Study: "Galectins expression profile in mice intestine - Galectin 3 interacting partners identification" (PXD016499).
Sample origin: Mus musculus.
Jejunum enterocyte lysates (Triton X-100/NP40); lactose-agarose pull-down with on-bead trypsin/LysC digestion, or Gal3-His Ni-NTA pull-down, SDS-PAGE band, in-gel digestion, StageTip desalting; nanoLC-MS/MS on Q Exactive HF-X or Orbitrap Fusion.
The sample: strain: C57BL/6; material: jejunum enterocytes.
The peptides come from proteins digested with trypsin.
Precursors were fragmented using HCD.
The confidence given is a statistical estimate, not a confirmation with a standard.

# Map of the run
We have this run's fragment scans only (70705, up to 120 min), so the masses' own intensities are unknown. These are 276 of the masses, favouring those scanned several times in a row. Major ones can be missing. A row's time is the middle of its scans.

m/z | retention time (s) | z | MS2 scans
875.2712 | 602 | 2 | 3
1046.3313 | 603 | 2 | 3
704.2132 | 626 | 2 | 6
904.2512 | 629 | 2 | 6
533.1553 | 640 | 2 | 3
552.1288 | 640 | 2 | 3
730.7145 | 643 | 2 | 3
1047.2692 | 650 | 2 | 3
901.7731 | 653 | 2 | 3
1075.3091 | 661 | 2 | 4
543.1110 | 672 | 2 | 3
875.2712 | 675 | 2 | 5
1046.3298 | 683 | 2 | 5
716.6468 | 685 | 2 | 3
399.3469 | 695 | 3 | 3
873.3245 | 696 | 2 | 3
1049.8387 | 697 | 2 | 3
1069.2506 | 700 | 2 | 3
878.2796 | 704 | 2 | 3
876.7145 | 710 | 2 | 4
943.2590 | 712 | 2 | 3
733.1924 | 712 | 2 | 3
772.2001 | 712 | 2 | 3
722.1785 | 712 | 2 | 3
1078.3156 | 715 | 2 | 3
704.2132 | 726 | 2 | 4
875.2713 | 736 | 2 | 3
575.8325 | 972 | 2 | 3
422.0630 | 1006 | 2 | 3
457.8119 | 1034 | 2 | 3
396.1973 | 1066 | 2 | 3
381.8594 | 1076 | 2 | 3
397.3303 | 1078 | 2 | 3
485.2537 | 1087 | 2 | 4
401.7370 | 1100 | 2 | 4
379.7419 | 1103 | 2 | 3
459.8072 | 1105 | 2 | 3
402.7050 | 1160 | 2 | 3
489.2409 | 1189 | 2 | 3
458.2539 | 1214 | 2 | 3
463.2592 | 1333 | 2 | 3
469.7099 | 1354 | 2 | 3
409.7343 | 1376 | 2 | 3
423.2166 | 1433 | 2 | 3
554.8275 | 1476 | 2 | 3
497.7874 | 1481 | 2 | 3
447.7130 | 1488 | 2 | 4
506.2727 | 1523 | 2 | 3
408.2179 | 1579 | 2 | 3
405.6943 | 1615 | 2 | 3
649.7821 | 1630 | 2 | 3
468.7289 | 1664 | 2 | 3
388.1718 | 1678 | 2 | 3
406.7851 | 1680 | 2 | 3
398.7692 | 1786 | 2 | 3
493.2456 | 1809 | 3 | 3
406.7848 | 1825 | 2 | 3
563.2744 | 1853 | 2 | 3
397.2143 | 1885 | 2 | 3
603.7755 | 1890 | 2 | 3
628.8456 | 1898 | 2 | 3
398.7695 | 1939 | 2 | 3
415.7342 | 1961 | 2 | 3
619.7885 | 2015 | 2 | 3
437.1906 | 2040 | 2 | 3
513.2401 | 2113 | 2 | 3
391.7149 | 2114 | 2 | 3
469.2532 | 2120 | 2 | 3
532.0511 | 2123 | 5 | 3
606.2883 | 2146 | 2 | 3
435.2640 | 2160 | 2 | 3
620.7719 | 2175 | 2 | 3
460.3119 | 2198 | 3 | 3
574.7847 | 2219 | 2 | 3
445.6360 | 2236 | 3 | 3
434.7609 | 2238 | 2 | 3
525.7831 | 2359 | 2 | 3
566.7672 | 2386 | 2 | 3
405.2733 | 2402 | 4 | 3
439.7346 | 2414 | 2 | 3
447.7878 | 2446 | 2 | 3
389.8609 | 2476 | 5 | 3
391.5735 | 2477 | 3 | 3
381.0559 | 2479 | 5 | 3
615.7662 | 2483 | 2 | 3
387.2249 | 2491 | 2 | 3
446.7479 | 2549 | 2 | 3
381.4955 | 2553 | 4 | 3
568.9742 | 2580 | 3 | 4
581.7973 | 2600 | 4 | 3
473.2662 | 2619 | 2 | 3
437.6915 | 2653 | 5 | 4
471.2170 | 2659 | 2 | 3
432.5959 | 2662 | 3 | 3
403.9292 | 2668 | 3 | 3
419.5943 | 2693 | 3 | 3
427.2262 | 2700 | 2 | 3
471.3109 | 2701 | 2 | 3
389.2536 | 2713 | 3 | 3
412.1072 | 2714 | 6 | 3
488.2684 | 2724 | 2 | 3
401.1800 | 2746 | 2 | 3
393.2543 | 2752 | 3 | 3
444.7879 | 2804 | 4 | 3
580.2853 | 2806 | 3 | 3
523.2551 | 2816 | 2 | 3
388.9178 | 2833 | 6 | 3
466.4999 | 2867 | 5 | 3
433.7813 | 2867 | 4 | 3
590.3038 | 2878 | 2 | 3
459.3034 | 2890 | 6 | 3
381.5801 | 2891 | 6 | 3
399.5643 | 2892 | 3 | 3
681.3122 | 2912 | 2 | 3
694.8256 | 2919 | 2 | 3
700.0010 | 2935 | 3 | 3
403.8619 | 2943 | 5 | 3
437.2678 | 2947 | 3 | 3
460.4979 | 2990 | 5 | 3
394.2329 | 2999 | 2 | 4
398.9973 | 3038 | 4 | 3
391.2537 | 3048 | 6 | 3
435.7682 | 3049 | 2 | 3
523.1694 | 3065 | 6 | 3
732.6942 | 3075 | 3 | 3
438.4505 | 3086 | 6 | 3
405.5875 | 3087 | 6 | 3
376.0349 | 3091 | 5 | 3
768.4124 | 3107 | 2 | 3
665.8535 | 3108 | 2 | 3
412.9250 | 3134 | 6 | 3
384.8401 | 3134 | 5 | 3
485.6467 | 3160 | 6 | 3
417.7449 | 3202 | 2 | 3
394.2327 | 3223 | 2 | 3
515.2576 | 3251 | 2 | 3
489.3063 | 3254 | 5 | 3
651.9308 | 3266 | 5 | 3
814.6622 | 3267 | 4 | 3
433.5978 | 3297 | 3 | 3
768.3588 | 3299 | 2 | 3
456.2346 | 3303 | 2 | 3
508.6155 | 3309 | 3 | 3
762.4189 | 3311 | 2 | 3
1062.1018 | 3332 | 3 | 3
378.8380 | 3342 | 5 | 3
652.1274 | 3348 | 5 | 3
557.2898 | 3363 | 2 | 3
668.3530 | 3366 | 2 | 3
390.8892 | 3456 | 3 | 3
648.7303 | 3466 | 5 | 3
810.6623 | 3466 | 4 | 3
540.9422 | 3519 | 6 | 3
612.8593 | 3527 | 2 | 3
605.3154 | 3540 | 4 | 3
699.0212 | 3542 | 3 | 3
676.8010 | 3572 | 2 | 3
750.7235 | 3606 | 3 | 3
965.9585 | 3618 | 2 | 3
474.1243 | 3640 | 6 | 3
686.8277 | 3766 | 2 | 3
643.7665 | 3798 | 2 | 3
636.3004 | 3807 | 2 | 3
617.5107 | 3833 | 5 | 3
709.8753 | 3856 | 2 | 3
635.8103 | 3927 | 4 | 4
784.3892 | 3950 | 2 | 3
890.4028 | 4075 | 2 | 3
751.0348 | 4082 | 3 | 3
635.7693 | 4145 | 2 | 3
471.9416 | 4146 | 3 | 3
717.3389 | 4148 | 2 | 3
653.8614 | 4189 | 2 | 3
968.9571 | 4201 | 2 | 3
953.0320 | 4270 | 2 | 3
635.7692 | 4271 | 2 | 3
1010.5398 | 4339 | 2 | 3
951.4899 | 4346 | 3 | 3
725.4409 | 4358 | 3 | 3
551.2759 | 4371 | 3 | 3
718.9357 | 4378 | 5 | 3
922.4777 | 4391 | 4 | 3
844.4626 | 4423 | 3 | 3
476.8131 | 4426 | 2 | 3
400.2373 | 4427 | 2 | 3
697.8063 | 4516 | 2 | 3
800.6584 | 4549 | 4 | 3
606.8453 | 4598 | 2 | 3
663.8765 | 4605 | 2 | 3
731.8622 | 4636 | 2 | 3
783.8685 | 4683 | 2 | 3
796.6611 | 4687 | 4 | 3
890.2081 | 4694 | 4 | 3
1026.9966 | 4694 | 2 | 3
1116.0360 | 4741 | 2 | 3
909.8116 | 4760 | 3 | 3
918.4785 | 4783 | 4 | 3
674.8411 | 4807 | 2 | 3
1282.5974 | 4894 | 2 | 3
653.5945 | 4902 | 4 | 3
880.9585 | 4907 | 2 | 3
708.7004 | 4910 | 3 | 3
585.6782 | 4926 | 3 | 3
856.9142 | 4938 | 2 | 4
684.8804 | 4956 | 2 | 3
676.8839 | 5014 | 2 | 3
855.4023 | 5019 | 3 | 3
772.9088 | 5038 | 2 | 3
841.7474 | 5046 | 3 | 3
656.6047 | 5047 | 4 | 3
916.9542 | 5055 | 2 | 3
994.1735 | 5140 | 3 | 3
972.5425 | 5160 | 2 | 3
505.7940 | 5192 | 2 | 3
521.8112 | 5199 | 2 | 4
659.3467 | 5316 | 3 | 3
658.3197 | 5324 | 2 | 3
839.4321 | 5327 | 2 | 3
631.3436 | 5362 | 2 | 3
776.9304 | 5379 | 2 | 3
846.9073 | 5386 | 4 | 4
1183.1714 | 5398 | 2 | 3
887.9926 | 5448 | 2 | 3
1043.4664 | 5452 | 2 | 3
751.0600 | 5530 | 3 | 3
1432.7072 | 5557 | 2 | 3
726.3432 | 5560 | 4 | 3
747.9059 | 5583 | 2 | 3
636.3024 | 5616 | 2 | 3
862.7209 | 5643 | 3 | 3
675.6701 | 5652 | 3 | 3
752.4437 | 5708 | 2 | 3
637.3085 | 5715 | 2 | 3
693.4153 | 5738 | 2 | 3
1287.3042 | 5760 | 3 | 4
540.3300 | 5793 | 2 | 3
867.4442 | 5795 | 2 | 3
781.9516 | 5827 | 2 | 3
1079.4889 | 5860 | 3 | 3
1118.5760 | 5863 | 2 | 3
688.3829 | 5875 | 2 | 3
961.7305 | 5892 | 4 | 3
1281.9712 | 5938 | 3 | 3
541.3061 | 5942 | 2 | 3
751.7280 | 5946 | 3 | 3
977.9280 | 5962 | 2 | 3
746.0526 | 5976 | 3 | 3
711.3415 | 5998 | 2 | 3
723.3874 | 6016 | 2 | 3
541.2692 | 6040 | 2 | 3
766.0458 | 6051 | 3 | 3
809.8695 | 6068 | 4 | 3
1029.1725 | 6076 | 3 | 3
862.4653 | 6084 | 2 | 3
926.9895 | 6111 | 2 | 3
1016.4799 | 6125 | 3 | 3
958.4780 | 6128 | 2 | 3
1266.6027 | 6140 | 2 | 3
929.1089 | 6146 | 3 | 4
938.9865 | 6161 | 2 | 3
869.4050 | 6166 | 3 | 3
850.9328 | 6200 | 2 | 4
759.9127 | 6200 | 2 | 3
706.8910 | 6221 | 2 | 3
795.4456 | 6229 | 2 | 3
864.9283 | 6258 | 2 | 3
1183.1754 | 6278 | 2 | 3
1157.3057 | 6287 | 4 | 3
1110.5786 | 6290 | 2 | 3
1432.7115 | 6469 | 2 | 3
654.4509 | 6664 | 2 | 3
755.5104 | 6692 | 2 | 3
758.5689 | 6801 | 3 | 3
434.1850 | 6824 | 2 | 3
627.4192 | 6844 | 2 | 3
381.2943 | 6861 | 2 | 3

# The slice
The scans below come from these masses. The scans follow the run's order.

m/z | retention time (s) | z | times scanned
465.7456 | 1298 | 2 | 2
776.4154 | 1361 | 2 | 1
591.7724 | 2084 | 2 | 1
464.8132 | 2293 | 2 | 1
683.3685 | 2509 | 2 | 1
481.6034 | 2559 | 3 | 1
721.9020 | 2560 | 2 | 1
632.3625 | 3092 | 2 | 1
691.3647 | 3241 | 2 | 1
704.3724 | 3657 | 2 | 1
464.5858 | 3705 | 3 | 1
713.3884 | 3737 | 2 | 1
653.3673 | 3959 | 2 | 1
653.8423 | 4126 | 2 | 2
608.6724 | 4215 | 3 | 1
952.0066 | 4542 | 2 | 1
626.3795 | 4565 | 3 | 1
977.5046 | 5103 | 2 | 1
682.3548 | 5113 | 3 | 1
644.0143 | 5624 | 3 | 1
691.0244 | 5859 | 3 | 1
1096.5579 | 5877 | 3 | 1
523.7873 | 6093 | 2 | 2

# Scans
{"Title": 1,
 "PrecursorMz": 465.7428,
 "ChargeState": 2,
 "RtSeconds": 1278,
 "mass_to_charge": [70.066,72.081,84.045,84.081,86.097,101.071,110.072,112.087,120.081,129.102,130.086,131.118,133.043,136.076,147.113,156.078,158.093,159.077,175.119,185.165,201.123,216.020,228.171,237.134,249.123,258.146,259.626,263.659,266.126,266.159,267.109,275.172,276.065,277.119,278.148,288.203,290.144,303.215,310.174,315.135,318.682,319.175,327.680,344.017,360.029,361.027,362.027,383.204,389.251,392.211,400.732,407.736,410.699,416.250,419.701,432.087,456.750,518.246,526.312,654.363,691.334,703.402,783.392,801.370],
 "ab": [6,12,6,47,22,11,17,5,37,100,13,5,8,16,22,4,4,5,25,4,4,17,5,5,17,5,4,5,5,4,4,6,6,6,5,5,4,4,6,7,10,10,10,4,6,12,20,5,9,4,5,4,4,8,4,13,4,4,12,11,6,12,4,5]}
Interpretation: FEQHTIR
Confidence: 99%
Ion assignments:
m/z 84.045: immonium E-H2O
m/z 86.097: immonium L/I
m/z 101.071: immonium Q
m/z 110.072: immonium H
m/z 112.087: immonium R-NH3
m/z 120.081: immonium F
m/z 158.093: y1-NH3
m/z 175.119: y1
m/z 249.123: a2
m/z 263.659: y4²⁺
m/z 277.119: b2
m/z 288.203: y2
m/z 318.682: y5-H2O²⁺
m/z 319.175: y5-NH3²⁺
m/z 383.204: y6-H2O²⁺
m/z 389.251: y3
m/z 392.211: y6²⁺
m/z 526.312: y4
m/z 654.363: y5

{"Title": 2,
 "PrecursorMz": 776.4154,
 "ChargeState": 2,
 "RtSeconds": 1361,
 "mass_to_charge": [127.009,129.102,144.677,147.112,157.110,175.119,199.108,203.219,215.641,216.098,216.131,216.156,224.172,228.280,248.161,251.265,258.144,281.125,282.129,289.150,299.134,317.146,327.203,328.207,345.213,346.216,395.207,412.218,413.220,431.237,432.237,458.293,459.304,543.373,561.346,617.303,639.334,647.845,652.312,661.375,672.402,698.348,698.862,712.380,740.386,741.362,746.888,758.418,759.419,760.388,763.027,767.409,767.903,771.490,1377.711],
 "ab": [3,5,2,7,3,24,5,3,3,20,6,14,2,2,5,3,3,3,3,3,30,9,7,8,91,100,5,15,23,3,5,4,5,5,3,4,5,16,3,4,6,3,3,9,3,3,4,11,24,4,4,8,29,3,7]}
Interpretation: KEHQEEVEVLRR
Confidence: 99%
Ion assignments:
m/z 157.110: y1-H2O
m/z 175.119: y1
m/z 258.144: b2
m/z 395.207: b3
m/z 543.373: y4
m/z 639.334: y10-NH3²⁺
m/z 647.845: y10²⁺
m/z 652.312: b5
m/z 672.402: y5
m/z 712.380: y11²⁺
m/z 767.409: precursor-H2O²⁺
m/z 767.903: precursor-NH3²⁺
m/z 771.490: y6
m/z 1377.711: b11

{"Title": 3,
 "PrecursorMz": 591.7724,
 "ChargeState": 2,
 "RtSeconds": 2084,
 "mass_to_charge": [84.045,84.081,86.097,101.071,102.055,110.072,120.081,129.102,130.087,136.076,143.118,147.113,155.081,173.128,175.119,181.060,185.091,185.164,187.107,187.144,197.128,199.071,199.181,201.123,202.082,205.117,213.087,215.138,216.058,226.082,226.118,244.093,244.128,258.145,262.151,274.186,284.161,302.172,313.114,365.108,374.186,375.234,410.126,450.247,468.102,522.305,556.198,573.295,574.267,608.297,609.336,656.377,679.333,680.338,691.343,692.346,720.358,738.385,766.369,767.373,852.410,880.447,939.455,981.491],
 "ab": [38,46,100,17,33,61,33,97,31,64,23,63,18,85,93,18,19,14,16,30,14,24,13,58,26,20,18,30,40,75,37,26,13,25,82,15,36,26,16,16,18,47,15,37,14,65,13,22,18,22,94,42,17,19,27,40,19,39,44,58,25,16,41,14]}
Interpretation: ENSNESFISR
Confidence: 99%
Ion assignments:
m/z 84.045: immonium E-H2O
m/z 86.097: immonium L/I
m/z 102.055: a1
m/z 120.081: immonium F
m/z 175.119: y1
m/z 226.082: b2-H2O
m/z 244.093: b2
m/z 262.151: y2
m/z 313.114: b3-H2O
m/z 375.234: y3
m/z 522.305: y4
m/z 556.198: b5-H2O
m/z 609.336: y5
m/z 738.385: y6
m/z 939.455: y8

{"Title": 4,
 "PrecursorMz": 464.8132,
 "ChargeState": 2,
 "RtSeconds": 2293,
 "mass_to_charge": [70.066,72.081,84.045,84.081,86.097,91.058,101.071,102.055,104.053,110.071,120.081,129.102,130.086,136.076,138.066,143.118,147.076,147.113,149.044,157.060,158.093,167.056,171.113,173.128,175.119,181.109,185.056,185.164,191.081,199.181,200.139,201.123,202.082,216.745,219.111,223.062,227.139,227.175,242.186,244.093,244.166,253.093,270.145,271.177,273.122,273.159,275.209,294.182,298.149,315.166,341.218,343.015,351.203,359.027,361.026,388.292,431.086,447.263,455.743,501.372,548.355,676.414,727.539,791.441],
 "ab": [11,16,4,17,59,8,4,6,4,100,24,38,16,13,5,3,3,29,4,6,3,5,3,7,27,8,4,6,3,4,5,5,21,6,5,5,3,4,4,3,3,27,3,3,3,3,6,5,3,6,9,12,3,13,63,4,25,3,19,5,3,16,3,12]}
Interpretation: SNLLLLKK
Confidence: 99%
Ion assignments:
m/z 84.081: immonium K-NH3
m/z 86.097: immonium L/I
m/z 129.102: y1-H2O
m/z 130.086: y1-NH3
m/z 147.113: y1
m/z 185.056: b2-NH3
m/z 202.082: b2
m/z 275.209: y2
m/z 315.166: b3
m/z 341.218: internal NLL
m/z 388.292: y3
m/z 501.372: y4
m/z 727.539: y6

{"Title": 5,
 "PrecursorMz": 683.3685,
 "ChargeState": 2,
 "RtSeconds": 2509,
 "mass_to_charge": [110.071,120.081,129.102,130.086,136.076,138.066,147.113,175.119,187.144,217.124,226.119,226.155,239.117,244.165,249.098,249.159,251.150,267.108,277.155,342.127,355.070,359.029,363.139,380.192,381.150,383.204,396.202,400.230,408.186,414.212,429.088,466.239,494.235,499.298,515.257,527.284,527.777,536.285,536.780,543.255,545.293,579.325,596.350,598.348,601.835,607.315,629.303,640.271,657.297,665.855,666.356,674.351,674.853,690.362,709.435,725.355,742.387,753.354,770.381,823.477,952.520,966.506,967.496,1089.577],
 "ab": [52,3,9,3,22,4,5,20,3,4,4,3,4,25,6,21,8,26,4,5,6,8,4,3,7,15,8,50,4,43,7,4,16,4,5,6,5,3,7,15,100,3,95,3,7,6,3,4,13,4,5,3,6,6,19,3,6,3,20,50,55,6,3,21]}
Interpretation: YLHENLPVPQR
Confidence: 99%
Ion assignments:
m/z 110.071: immonium H
m/z 136.076: immonium Y
m/z 175.119: y1
m/z 226.119: internal PQ
m/z 249.098: internal HE-H2O
m/z 249.159: a2
m/z 251.150: internal LH
m/z 267.108: internal HE
m/z 277.155: b2
m/z 363.139: internal HEN-H2O
m/z 380.192: internal LHE
m/z 381.150: internal HEN
m/z 383.204: y3-NH3
m/z 396.202: b3-H2O
m/z 400.230: y3
m/z 414.212: b3
m/z 494.235: internal LHEN
m/z 499.298: y4
m/z 515.257: a4
m/z 536.285: y9-H2O²⁺
m/z 536.780: y9-NH3²⁺
m/z 543.255: b4
m/z 545.293: y9²⁺
m/z 579.325: y5-NH3
m/z 596.350: y5
m/z 601.835: y10²⁺
m/z 629.303: a5
m/z 640.271: b5-NH3
m/z 657.297: b5
m/z 674.853: precursor-NH3²⁺
m/z 709.435: y6
m/z 742.387: a6
m/z 753.354: b6-NH3
m/z 770.381: b6
m/z 823.477: y7
m/z 952.520: y8
m/z 966.506: b8
m/z 1089.577: y9

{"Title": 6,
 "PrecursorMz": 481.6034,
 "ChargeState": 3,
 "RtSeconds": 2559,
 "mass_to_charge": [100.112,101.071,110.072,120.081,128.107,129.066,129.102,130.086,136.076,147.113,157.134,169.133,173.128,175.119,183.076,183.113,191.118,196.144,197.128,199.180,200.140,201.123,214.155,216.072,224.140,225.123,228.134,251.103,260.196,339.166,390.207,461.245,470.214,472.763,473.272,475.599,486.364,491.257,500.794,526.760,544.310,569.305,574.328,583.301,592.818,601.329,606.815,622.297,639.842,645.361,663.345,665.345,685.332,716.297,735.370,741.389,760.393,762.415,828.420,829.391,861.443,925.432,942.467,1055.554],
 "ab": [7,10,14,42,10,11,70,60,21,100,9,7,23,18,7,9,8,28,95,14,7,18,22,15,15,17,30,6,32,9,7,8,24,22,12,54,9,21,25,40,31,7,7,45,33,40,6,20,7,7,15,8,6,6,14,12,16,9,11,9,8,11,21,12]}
Interpretation: QLNSGADRDLLIK
Confidence: 99%
Ion assignments:
m/z 101.071: a1
m/z 129.066: internal GA
m/z 129.102: y1-H2O
m/z 130.086: y1-NH3
m/z 147.113: y1
m/z 200.140: internal LN-CO
m/z 214.155: a2
m/z 224.140: b2-H2O
m/z 225.123: b2-NH3
m/z 228.134: internal LN
m/z 260.196: y2
m/z 339.166: b3-NH3
m/z 470.214: b9-H2O²⁺
m/z 475.599: precursor-H2O³⁺
m/z 486.364: y4
m/z 500.794: y9²⁺
m/z 526.760: b10-H2O²⁺
m/z 544.310: y10²⁺
m/z 583.301: b11-H2O²⁺
m/z 592.818: y11-NH3²⁺
m/z 601.329: y11²⁺
m/z 639.842: b12-H2O²⁺

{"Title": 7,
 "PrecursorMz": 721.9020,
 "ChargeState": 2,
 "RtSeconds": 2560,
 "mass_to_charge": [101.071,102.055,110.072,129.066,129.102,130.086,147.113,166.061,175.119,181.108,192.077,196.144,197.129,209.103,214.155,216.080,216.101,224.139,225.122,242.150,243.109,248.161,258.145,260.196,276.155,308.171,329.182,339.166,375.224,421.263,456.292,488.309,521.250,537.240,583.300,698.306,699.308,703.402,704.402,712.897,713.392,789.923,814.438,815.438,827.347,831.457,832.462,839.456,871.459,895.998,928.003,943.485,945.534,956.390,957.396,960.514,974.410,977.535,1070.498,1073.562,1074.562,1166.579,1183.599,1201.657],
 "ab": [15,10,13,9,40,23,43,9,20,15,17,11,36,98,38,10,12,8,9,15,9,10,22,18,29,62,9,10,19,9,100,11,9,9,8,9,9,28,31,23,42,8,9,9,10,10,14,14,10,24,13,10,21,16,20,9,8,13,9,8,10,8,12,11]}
Interpretation: QLNSGADRDLLIK
Confidence: 90%
Ion assignments:
m/z 101.071: a1
m/z 129.102: y1-H2O
m/z 130.086: y1-NH3
m/z 147.113: y1
m/z 214.155: a2
m/z 224.139: b2-H2O
m/z 225.122: b2-NH3
m/z 242.150: b2
m/z 260.196: y2
m/z 339.166: b3-NH3
m/z 583.300: b11-H2O²⁺
m/z 712.897: precursor-H2O²⁺
m/z 713.392: precursor-NH3²⁺
m/z 1166.579: b11-NH3
m/z 1183.599: b11
m/z 1201.657: y11
Likely interfering peptide: QLDDKDEEINQQSQLVEK/3 at m/z 720.35, with y2 276.155, y3 375.224, y4 488.309, y6 703.402, y7 831.457, y9 1073.562

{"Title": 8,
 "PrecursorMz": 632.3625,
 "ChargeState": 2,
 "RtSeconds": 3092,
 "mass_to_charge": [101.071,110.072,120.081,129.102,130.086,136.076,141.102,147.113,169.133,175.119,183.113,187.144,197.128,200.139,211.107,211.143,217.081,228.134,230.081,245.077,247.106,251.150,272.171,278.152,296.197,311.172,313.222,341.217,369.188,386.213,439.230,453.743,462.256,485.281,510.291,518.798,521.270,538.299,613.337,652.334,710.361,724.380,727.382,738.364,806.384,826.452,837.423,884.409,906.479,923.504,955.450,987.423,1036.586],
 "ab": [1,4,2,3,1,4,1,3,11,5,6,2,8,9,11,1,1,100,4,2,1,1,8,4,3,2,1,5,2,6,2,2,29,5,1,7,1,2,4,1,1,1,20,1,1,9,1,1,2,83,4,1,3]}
Interpretation: LNIPVNQVNPR
Confidence: 99%
Ion assignments:
m/z 101.071: immonium Q
m/z 169.133: internal PV-CO
m/z 175.119: y1
m/z 197.128: internal PV
m/z 200.139: a2
m/z 211.107: b2-NH3
m/z 211.143: internal IP
m/z 228.134: b2
m/z 272.171: y2
m/z 311.172: internal PVN
m/z 313.222: a3
m/z 341.217: b3
m/z 369.188: y3-NH3
m/z 386.213: y3
m/z 439.230: internal PVNQ
m/z 453.743: y8-NH3²⁺
m/z 462.256: y8²⁺
m/z 485.281: y4
m/z 518.798: y9²⁺
m/z 538.299: internal PVNQV
m/z 613.337: y5
m/z 710.361: y6-NH3
m/z 727.382: y6
m/z 826.452: y7
m/z 906.479: y8-NH3
m/z 923.504: y8
m/z 1036.586: y9

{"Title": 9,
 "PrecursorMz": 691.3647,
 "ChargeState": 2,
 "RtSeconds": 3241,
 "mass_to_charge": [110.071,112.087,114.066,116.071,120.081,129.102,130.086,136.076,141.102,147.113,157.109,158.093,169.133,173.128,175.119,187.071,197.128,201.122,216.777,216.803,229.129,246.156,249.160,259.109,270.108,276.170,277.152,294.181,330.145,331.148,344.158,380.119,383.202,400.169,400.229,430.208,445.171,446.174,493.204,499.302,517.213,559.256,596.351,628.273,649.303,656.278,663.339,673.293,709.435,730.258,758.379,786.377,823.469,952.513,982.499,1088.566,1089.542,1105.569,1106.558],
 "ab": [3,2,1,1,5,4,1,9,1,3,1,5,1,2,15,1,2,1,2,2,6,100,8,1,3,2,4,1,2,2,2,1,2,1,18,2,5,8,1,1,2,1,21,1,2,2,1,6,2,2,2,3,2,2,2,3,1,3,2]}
Against scan 5, the neutral mass is about 15.99 Da heavier. The peaks in common include that scan's b2, y1, y3, y4, y5, y6, y7 and y8. Shifted by that mass: scan 5's b3 to 430.208, b4 to 559.256, b5 to 673.293, b6 to 786.377, b8 to 982.499.
Interpretation: YLH(ox)ENLPVPQR
Confidence: 90%
Ion assignments:
m/z 110.071: immonium H
m/z 112.087: immonium R-NH3
m/z 136.076: immonium Y
m/z 157.109: y1-H2O
m/z 158.093: y1-NH3
m/z 175.119: y1
m/z 249.160: a2
m/z 277.152: b2
m/z 294.181: internal PVP
m/z 383.202: y3-NH3
m/z 400.229: y3
m/z 430.208: b3
m/z 499.302: y4
m/z 559.256: b4
m/z 596.351: y5
m/z 673.293: b5
m/z 709.435: y6
m/z 758.379: a6
m/z 786.377: b6
m/z 823.469: y7
m/z 952.513: y8
m/z 982.499: b8
m/z 1105.569: y9

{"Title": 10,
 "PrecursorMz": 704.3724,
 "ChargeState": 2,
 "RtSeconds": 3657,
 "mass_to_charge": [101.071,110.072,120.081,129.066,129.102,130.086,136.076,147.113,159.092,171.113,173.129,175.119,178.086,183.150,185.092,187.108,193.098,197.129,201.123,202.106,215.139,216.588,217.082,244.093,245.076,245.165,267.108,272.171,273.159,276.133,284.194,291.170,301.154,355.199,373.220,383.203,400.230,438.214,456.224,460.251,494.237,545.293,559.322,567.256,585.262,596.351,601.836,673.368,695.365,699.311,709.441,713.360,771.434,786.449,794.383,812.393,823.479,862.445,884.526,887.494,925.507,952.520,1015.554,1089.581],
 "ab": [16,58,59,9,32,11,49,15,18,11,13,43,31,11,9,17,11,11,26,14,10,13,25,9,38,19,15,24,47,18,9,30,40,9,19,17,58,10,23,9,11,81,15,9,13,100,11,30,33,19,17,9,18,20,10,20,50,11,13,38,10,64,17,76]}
Relative to scan 5, this peptide measures about 42.01 Da heavier. Shared peaks include that scan's y3, y5, y6, y7, y8, y9, y9²⁺ and y10²⁺. Shifted by that mass: scan 5's b3 to 456.224, b4 to 585.262, b5 to 699.311, b6 to 812.393.
Interpretation: (ac)-YLHENLPVPQR
Confidence: 85%
Ion assignments:
m/z 101.071: immonium Q
m/z 110.072: immonium H
m/z 136.076: immonium Y
m/z 175.119: y1
m/z 178.086: a1
m/z 197.129: internal PV
m/z 244.093: internal EN
m/z 267.108: internal HE
m/z 291.170: a2
m/z 301.154: b2-H2O
m/z 383.203: y3-NH3
m/z 400.230: y3
m/z 438.214: b3-H2O
m/z 456.224: b3
m/z 494.237: internal LHEN
m/z 545.293: y9²⁺
m/z 567.256: b4-H2O
m/z 585.262: b4
m/z 596.351: y5
m/z 601.836: y10²⁺
m/z 695.365: precursor-H2O²⁺
m/z 699.311: b5
m/z 709.441: y6
m/z 794.383: b6-H2O
m/z 812.393: b6
m/z 823.479: y7
m/z 952.520: y8
m/z 1089.581: y9

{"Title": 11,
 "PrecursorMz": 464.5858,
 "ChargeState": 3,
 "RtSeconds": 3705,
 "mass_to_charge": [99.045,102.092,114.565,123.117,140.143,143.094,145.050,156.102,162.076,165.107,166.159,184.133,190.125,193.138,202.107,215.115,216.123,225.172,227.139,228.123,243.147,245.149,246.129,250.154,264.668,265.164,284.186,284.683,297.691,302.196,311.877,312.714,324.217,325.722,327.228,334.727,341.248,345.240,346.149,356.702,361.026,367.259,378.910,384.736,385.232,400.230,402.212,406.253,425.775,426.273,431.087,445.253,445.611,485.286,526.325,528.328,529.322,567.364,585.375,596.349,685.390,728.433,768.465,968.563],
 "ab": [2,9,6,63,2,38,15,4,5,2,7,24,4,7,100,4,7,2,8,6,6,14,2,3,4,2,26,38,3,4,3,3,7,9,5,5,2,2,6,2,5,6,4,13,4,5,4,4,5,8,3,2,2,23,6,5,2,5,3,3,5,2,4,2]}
Interpretation: no confident match

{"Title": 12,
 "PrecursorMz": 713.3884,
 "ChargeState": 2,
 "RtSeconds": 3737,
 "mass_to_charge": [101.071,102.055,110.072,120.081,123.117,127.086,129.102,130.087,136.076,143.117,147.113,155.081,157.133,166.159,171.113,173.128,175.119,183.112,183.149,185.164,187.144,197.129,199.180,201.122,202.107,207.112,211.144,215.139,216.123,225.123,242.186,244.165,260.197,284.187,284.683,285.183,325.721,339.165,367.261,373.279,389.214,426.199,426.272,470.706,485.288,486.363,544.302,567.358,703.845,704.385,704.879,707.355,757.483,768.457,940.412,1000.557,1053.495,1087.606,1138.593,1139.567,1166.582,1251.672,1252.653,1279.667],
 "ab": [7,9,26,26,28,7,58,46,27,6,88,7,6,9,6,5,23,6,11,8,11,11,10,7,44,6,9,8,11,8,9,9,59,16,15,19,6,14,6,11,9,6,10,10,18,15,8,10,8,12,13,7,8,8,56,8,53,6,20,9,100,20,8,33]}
Compared with scan 6, this peptide measures about 17.03 Da lighter. Shared peaks include that scan's y1, y2, y4 and y10²⁺.
Interpretation: (pyro)-QLNSGADRDLLIK
Confidence: 99%
Ion assignments:
m/z 101.071: immonium Q
m/z 129.102: y1-H2O
m/z 130.087: y1-NH3
m/z 147.113: y1
m/z 197.129: a2
m/z 207.112: b2-H2O
m/z 225.123: b2
m/z 242.186: y2-H2O
m/z 260.197: y2
m/z 339.165: b3
m/z 373.279: y3
m/z 426.199: b4
m/z 470.706: b9²⁺
m/z 486.363: y4
m/z 544.302: y10²⁺
m/z 704.385: precursor-H2O²⁺
m/z 704.879: precursor-NH3²⁺
m/z 757.483: y6
m/z 940.412: b9
m/z 1053.495: b10
m/z 1087.606: y10
m/z 1166.582: b11
m/z 1251.672: a12
m/z 1279.667: b12

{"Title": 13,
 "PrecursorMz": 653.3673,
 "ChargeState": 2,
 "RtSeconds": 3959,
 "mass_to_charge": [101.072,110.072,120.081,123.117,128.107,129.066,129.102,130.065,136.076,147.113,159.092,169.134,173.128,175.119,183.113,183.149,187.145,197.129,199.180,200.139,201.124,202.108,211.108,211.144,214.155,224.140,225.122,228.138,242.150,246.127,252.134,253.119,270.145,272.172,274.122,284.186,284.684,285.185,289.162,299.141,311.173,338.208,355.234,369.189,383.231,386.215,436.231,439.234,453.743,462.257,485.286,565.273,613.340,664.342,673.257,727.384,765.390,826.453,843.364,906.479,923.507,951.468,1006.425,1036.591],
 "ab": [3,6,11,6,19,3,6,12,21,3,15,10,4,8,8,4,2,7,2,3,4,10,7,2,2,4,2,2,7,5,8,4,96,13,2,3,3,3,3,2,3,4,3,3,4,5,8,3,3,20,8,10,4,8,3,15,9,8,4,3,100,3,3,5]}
Against scan 8, this peptide measures about 42.01 Da heavier. Shared peaks include that scan's y3, y4, y5, y6, y7, y8, y8²⁺ and y9. Moved by the same mass: that scan's b2 to 270.145, b3 to 383.231.
Interpretation: (ac)-LNIPVNQVNPR
Confidence: 80%
Ion assignments:
m/z 101.072: immonium Q
m/z 128.107: a1
m/z 169.134: internal PV-CO
m/z 175.119: y1
m/z 183.149: internal IP-CO
m/z 197.129: internal PV
m/z 211.144: internal IP
m/z 242.150: a2
m/z 252.134: b2-H2O
m/z 253.119: b2-NH3
m/z 270.145: b2
m/z 272.172: y2
m/z 311.173: internal PVN
m/z 355.234: a3
m/z 369.189: y3-NH3
m/z 383.231: b3
m/z 386.215: y3
m/z 439.234: internal PVNQ
m/z 453.743: y8-NH3²⁺
m/z 462.257: y8²⁺
m/z 485.286: y4
m/z 613.340: y5
m/z 727.384: y6
m/z 826.453: y7
m/z 906.479: y8-NH3
m/z 923.507: y8
m/z 1036.591: y9

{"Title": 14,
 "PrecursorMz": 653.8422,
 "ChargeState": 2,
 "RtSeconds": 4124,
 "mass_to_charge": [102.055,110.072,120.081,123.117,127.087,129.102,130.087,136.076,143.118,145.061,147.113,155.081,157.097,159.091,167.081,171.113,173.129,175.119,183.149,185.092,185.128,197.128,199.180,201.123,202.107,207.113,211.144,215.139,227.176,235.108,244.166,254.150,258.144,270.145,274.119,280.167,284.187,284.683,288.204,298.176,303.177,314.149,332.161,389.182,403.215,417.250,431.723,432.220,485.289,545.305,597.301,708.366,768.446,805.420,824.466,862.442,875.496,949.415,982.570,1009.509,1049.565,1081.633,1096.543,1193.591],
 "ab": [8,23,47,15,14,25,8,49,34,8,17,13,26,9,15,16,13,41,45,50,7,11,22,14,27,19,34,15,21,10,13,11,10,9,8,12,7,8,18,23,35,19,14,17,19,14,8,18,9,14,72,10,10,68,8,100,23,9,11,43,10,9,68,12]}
Interpretation: LPSFGPYLEQR
Confidence: 99%
Ion assignments:
m/z 102.055: immonium E
m/z 120.081: immonium F
m/z 127.087: internal GP-CO
m/z 136.076: immonium Y
m/z 155.081: internal GP
m/z 157.097: internal PS-CO
m/z 167.081: internal PS-H2O
m/z 175.119: y1
m/z 183.149: a2
m/z 185.092: internal PS
m/z 207.113: internal SF-CO
m/z 211.144: b2
m/z 235.108: internal SF
m/z 280.167: b3-H2O
m/z 298.176: b3
m/z 303.177: y2
m/z 314.149: internal PSF-H2O
m/z 332.161: internal PSF
m/z 389.182: internal PSFG
m/z 403.215: y6²⁺
m/z 431.723: y7²⁺
m/z 432.220: y3
m/z 545.305: y4
m/z 597.301: y10²⁺
m/z 708.366: y5
m/z 805.420: y6
m/z 862.442: y7
m/z 1009.509: y8
m/z 1096.543: y9
m/z 1193.591: y10

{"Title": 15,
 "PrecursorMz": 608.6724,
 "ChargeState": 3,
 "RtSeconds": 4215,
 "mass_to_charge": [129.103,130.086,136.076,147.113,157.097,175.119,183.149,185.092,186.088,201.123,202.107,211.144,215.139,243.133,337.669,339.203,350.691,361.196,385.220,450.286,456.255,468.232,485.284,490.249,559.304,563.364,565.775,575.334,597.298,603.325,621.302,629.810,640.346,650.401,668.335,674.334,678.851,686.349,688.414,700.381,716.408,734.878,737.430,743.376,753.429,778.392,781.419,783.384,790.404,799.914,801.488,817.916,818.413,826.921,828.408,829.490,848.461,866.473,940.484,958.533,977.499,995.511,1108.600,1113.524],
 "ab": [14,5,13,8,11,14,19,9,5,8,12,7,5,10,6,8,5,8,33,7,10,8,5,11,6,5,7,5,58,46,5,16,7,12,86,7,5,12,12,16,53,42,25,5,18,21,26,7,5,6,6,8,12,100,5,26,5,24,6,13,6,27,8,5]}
Interpretation: RGELFLLEESSIFRK
Confidence: 99%
Ion assignments:
m/z 129.103: y1-H2O
m/z 130.086: y1-NH3
m/z 147.113: y1
m/z 450.286: y3
m/z 456.255: b4
m/z 563.364: y4
m/z 575.334: a5
m/z 603.325: b5
m/z 650.401: y5
m/z 678.851: b12-H2O²⁺
m/z 688.414: a6
m/z 716.408: b6
m/z 737.430: y6
m/z 829.490: b7
m/z 848.461: y7-H2O
m/z 866.473: y7
m/z 958.533: b8
m/z 977.499: y8-H2O
m/z 995.511: y8
m/z 1108.600: y9
Likely interfering peptide: RLDPDAIPSPIQVIEDDRNNR/4 at m/z 609.07, with y1 175.119, b3 385.220, y4 559.304, b5 597.298, b6 668.335, y5 674.334, b7 781.419

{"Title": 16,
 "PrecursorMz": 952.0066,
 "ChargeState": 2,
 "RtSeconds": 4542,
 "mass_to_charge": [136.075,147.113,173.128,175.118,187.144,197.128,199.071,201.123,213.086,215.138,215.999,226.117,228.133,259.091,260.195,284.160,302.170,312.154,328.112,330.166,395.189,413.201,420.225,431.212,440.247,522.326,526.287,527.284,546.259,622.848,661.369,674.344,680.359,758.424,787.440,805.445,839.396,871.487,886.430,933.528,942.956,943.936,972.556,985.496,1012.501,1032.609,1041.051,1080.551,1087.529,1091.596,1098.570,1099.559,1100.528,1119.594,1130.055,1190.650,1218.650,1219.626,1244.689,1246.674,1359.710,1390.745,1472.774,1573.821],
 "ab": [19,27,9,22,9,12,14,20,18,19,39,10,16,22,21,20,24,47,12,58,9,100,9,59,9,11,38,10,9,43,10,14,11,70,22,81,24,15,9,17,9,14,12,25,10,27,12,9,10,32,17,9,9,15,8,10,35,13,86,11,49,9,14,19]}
Interpretation: (ac)-SSITIDPDVKPGEYVIK
Confidence: 99%
Ion assignments:
m/z 136.075: immonium Y
m/z 147.113: y1
m/z 173.128: internal SI-CO
m/z 187.144: internal IT-CO
m/z 197.128: internal IT-H2O
m/z 199.071: b2-H2O
m/z 201.123: internal SI
m/z 213.086: internal DP
m/z 215.138: internal IT
m/z 260.195: y2
m/z 302.170: a3
m/z 312.154: b3-H2O
m/z 328.112: internal DPD
m/z 330.166: b3
m/z 413.201: b4-H2O
m/z 431.212: b4
m/z 440.247: internal PDVK
m/z 522.326: y4
m/z 526.287: b5-H2O
m/z 546.259: internal PGEYV
m/z 622.848: y11²⁺
m/z 680.359: y12²⁺
m/z 805.445: y7
m/z 933.528: y8
m/z 1032.609: y9
m/z 1080.551: b10-H2O
m/z 1098.570: b10
m/z 1244.689: y11
m/z 1359.710: y12
m/z 1472.774: y13
m/z 1573.821: y14

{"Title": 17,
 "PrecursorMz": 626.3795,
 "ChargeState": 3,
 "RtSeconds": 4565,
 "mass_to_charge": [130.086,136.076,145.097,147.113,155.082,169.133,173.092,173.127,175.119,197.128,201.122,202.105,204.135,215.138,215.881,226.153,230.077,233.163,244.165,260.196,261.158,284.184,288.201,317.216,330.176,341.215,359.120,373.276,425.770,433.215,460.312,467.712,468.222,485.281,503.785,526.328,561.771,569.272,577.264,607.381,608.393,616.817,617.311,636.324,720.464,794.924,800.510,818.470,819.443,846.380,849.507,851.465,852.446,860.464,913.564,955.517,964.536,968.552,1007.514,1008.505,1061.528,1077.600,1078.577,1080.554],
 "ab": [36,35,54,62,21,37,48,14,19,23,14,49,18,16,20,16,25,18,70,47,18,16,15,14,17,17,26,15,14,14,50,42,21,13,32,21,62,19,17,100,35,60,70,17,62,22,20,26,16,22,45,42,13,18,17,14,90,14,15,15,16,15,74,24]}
Interpretation: KFLLNLAIISKFNEVK
Confidence: 90%
Ion assignments:
m/z 130.086: y1-NH3
m/z 147.113: y1
m/z 636.324: y5
m/z 800.510: b7
m/z 851.465: y7
m/z 964.536: y8
Likely interfering peptide: ATNDEIFSILK/2 at m/z 625.84, with b2 173.092, y2 260.196, y4 460.312, y5 607.381, y6 720.464, y7 849.507, y9 1078.577

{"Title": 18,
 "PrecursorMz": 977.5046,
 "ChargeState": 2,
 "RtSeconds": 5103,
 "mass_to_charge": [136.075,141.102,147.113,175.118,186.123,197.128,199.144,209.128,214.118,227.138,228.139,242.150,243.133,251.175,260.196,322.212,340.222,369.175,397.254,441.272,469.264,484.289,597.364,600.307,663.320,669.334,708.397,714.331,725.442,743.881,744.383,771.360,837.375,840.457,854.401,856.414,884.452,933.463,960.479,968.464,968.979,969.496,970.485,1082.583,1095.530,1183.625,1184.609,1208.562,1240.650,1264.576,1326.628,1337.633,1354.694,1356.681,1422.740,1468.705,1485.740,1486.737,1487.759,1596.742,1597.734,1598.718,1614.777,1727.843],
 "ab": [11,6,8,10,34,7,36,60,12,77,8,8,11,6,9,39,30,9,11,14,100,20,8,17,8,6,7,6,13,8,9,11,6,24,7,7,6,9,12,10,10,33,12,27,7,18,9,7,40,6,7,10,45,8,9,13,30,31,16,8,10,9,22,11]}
Interpretation: (+26)-ISIEMNGTLEDQLSHLK
Confidence: 90%
Ion assignments:
m/z 147.113: y1
m/z 199.144: a2
m/z 209.128: b2-H2O
m/z 227.138: b2
m/z 228.139: b2 M+1
m/z 242.150: internal QL
m/z 243.133: internal IE
m/z 260.196: y2
m/z 322.212: b3-H2O
m/z 340.222: b3
m/z 397.254: y3
m/z 441.272: a4
m/z 469.264: b4
m/z 484.289: y4
m/z 597.364: y5
m/z 600.307: b5
m/z 669.334: y12-NH3²⁺
m/z 708.397: y6-NH3
m/z 771.360: b7
m/z 840.457: y7
m/z 854.401: b8-H2O
m/z 968.464: b9-NH3
m/z 968.979: precursor-NH3²⁺
m/z 969.496: y8
m/z 1082.583: y9
m/z 1183.625: y10
m/z 1240.650: y11
m/z 1354.694: y12
m/z 1468.705: y13-NH3
m/z 1485.740: y13
m/z 1486.737: y13 M+1
m/z 1597.734: y14-NH3
m/z 1614.777: y14
m/z 1727.843: y15

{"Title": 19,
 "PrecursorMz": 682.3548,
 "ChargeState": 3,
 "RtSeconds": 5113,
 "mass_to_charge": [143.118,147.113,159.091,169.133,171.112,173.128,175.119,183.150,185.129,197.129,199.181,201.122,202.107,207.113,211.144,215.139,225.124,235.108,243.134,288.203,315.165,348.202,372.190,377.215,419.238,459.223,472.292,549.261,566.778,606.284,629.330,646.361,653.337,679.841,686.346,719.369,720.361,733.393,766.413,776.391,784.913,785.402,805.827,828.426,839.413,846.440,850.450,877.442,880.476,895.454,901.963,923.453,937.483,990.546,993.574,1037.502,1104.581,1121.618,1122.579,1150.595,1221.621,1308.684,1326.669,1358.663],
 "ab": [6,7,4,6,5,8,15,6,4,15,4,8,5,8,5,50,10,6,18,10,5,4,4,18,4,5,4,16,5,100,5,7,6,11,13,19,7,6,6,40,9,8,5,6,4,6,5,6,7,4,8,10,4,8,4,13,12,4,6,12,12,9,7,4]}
Interpretation: ELFSPLHALNFGIGGDTTR
Confidence: 99%
Ion assignments:
m/z 143.118: internal GI-CO
m/z 171.112: internal GI
m/z 175.119: y1
m/z 183.150: internal PL-CO
m/z 185.129: internal AL
m/z 207.113: internal FS-CO
m/z 211.144: internal PL
m/z 215.139: a2
m/z 225.124: b2-H2O
m/z 235.108: internal FS
m/z 243.134: b2
m/z 348.202: internal PLH
m/z 372.190: b3-H2O
m/z 377.215: y3
m/z 419.238: internal PLHA
m/z 459.223: b4-H2O
m/z 549.261: y5
m/z 606.284: y6
m/z 679.841: y13²⁺
m/z 719.369: y7
m/z 776.391: y8
m/z 784.913: y15²⁺
m/z 828.426: y16²⁺
m/z 895.454: b8
m/z 901.963: y17²⁺
m/z 923.453: y9
m/z 990.546: b9-H2O
m/z 1037.502: y10
m/z 1104.581: b10-H2O
m/z 1122.579: b10
m/z 1150.595: y11
m/z 1221.621: y12
m/z 1308.684: b12-H2O
m/z 1326.669: b12
m/z 1358.663: y13

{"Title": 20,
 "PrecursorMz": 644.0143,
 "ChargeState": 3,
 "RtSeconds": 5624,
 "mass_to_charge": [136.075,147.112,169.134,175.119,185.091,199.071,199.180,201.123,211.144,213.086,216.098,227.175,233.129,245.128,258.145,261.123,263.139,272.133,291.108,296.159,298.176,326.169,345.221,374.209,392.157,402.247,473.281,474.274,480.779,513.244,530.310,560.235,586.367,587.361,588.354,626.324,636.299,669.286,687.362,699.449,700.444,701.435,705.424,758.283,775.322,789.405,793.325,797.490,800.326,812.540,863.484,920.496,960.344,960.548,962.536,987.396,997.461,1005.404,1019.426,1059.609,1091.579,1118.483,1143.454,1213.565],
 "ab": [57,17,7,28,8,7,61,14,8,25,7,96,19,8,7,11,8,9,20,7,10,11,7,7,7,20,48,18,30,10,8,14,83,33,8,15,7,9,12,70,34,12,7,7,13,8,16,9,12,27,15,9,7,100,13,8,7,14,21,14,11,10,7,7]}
Interpretation: QTSEPSYPDILLIAINR
Confidence: 99%
Ion assignments:
m/z 136.075: immonium Y
m/z 175.119: y1
m/z 213.086: b2-NH3
m/z 272.133: y2-NH3
m/z 326.169: internal PDI
m/z 402.247: y3
m/z 473.281: y4
m/z 560.235: internal PSYPD
m/z 586.367: y5
m/z 699.449: y6
m/z 775.322: b7-H2O
m/z 793.325: b7
m/z 812.540: y7
m/z 987.396: b9-H2O
m/z 1005.404: b9
m/z 1118.483: b10
m/z 1213.565: b11-H2O

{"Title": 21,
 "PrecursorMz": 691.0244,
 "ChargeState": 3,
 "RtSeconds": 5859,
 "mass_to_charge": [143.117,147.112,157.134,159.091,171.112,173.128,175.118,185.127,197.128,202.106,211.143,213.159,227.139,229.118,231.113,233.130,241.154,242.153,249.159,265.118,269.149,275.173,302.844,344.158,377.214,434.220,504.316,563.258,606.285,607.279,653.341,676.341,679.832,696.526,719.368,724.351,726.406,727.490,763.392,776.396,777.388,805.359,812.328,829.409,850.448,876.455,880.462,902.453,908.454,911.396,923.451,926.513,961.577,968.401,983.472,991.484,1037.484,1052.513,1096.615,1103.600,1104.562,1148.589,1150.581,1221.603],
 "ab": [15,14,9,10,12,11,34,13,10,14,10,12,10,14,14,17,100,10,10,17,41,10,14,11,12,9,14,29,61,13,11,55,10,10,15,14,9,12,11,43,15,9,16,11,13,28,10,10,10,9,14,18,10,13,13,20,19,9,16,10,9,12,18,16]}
Against scan 19, this peptide measures about 26.01 Da heavier. The peaks in common include that scan's y6, y7, y8, y9, y10, y11, y12 and y13²⁺. Moved by the same mass: that scan's b2 to 269.149, b10 to 1148.589.
Interpretation: (+26)-ELFSPLHALNFGIGGDTTR
Confidence: 90%
Ion assignments:
m/z 175.118: y1
m/z 241.154: a2
m/z 269.149: b2
m/z 377.214: y3
m/z 606.285: y6
m/z 679.832: y13²⁺
m/z 719.368: y7
m/z 776.396: y8
m/z 850.448: b7
m/z 923.451: y9
m/z 1037.484: y10
m/z 1148.589: b10
m/z 1150.581: y11
m/z 1221.603: y12

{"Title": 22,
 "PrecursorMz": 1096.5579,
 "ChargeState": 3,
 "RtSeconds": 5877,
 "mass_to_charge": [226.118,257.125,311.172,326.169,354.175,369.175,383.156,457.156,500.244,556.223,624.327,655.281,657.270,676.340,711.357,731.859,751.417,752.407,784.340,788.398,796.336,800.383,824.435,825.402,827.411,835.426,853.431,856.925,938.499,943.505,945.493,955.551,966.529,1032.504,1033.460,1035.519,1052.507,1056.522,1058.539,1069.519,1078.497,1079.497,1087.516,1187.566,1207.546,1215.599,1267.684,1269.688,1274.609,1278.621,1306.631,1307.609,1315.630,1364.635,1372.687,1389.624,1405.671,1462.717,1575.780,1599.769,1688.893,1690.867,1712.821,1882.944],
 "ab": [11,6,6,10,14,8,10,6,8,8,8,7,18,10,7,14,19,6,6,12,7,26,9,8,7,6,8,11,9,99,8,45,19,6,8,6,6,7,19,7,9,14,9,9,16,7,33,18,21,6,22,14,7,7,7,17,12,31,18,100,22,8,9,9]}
Interpretation: KVTFFQPDDEVVGILPLDSEDPGLC(cam)EVIR
Confidence: 90%
Ion assignments:
m/z 226.118: internal QP
m/z 326.169: internal PLD
m/z 457.156: internal PDDE
m/z 556.223: internal PDDEV
m/z 657.270: internal PLDSED
m/z 676.340: y5
m/z 731.859: b13²⁺
m/z 751.417: b6
m/z 788.398: b14²⁺
m/z 800.383: y14²⁺
m/z 856.925: y15²⁺
m/z 943.505: y8
m/z 945.493: b8-H2O
m/z 1058.539: y9
m/z 1078.497: b9
m/z 1187.566: y10
m/z 1207.546: b10
m/z 1274.609: y11
m/z 1278.621: a11
m/z 1306.631: b11
m/z 1389.624: y12
m/z 1405.671: b12
m/z 1462.717: b13
m/z 1575.780: b14
m/z 1599.769: y14
m/z 1688.893: b15
m/z 1712.821: y15
m/z 1882.944: y17

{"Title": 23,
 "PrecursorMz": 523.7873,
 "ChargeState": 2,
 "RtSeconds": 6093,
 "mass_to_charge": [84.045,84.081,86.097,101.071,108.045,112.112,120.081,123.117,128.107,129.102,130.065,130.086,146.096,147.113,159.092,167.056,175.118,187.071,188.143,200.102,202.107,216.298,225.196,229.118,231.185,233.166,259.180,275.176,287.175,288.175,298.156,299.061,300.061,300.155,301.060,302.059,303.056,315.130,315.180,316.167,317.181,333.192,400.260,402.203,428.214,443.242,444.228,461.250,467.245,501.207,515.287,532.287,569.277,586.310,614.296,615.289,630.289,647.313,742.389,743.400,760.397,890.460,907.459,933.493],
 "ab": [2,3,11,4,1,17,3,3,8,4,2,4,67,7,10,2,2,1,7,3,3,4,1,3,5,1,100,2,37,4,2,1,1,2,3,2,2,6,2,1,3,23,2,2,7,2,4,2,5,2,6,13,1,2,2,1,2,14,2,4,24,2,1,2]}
Interpretation: (+26)-IFIDAQWK
Confidence: 80%
Ion assignments:
m/z 84.045: immonium Q-NH3
m/z 84.081: immonium K-NH3
m/z 86.097: immonium L/I
m/z 101.071: immonium Q
m/z 112.112: a1
m/z 120.081: immonium F
m/z 129.102: y1-H2O
m/z 130.086: y1-NH3
m/z 147.113: y1
m/z 159.092: immonium W
m/z 187.071: internal DA
m/z 200.102: internal AQ
m/z 229.118: internal ID
m/z 259.180: a2
m/z 287.175: b2
m/z 300.155: internal IDA
m/z 315.130: internal DAQ
m/z 315.180: y2-H2O
m/z 316.167: y2-NH3
m/z 333.192: y2
m/z 400.260: b3
m/z 428.214: internal IDAQ
m/z 443.242: y3-H2O
m/z 444.228: y3-NH3
m/z 461.250: y3
m/z 501.207: internal DAQW
m/z 515.287: b4
m/z 532.287: y4
m/z 630.289: y5-NH3
m/z 647.313: y5
m/z 742.389: y6-H2O
m/z 760.397: y6
m/z 907.459: y7

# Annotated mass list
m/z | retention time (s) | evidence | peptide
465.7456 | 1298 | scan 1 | FEQHTIR
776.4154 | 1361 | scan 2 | KEHQEEVEVLRR
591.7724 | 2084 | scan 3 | ENSNESFISR
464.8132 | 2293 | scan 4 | SNLLLLKK
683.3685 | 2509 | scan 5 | YLHENLPVPQR
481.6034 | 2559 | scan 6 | QLNSGADRDLLIK
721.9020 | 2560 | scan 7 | QLNSGADRDLLIK
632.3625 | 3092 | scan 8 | LNIPVNQVNPR
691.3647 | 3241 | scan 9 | YLH(ox)ENLPVPQR
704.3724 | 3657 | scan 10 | (ac)-YLHENLPVPQR
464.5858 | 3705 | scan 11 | unassigned
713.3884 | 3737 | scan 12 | (pyro)-QLNSGADRDLLIK
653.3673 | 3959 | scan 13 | (ac)-LNIPVNQVNPR (uncertain)
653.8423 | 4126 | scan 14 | LPSFGPYLEQR
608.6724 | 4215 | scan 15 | RGELFLLEESSIFRK
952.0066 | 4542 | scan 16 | (ac)-SSITIDPDVKPGEYVIK
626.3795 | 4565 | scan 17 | KFLLNLAIISKFNEVK
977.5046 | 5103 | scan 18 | (+26)-ISIEMNGTLEDQLSHLK
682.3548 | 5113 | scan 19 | ELFSPLHALNFGIGGDTTR
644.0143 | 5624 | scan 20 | QTSEPSYPDILLIAINR
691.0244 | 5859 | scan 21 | (+26)-ELFSPLHALNFGIGGDTTR
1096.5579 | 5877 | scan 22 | KVTFFQPDDEVVGILPLDSEDPGLC(cam)EVIR
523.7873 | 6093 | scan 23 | (+26)-IFIDAQWK (uncertain)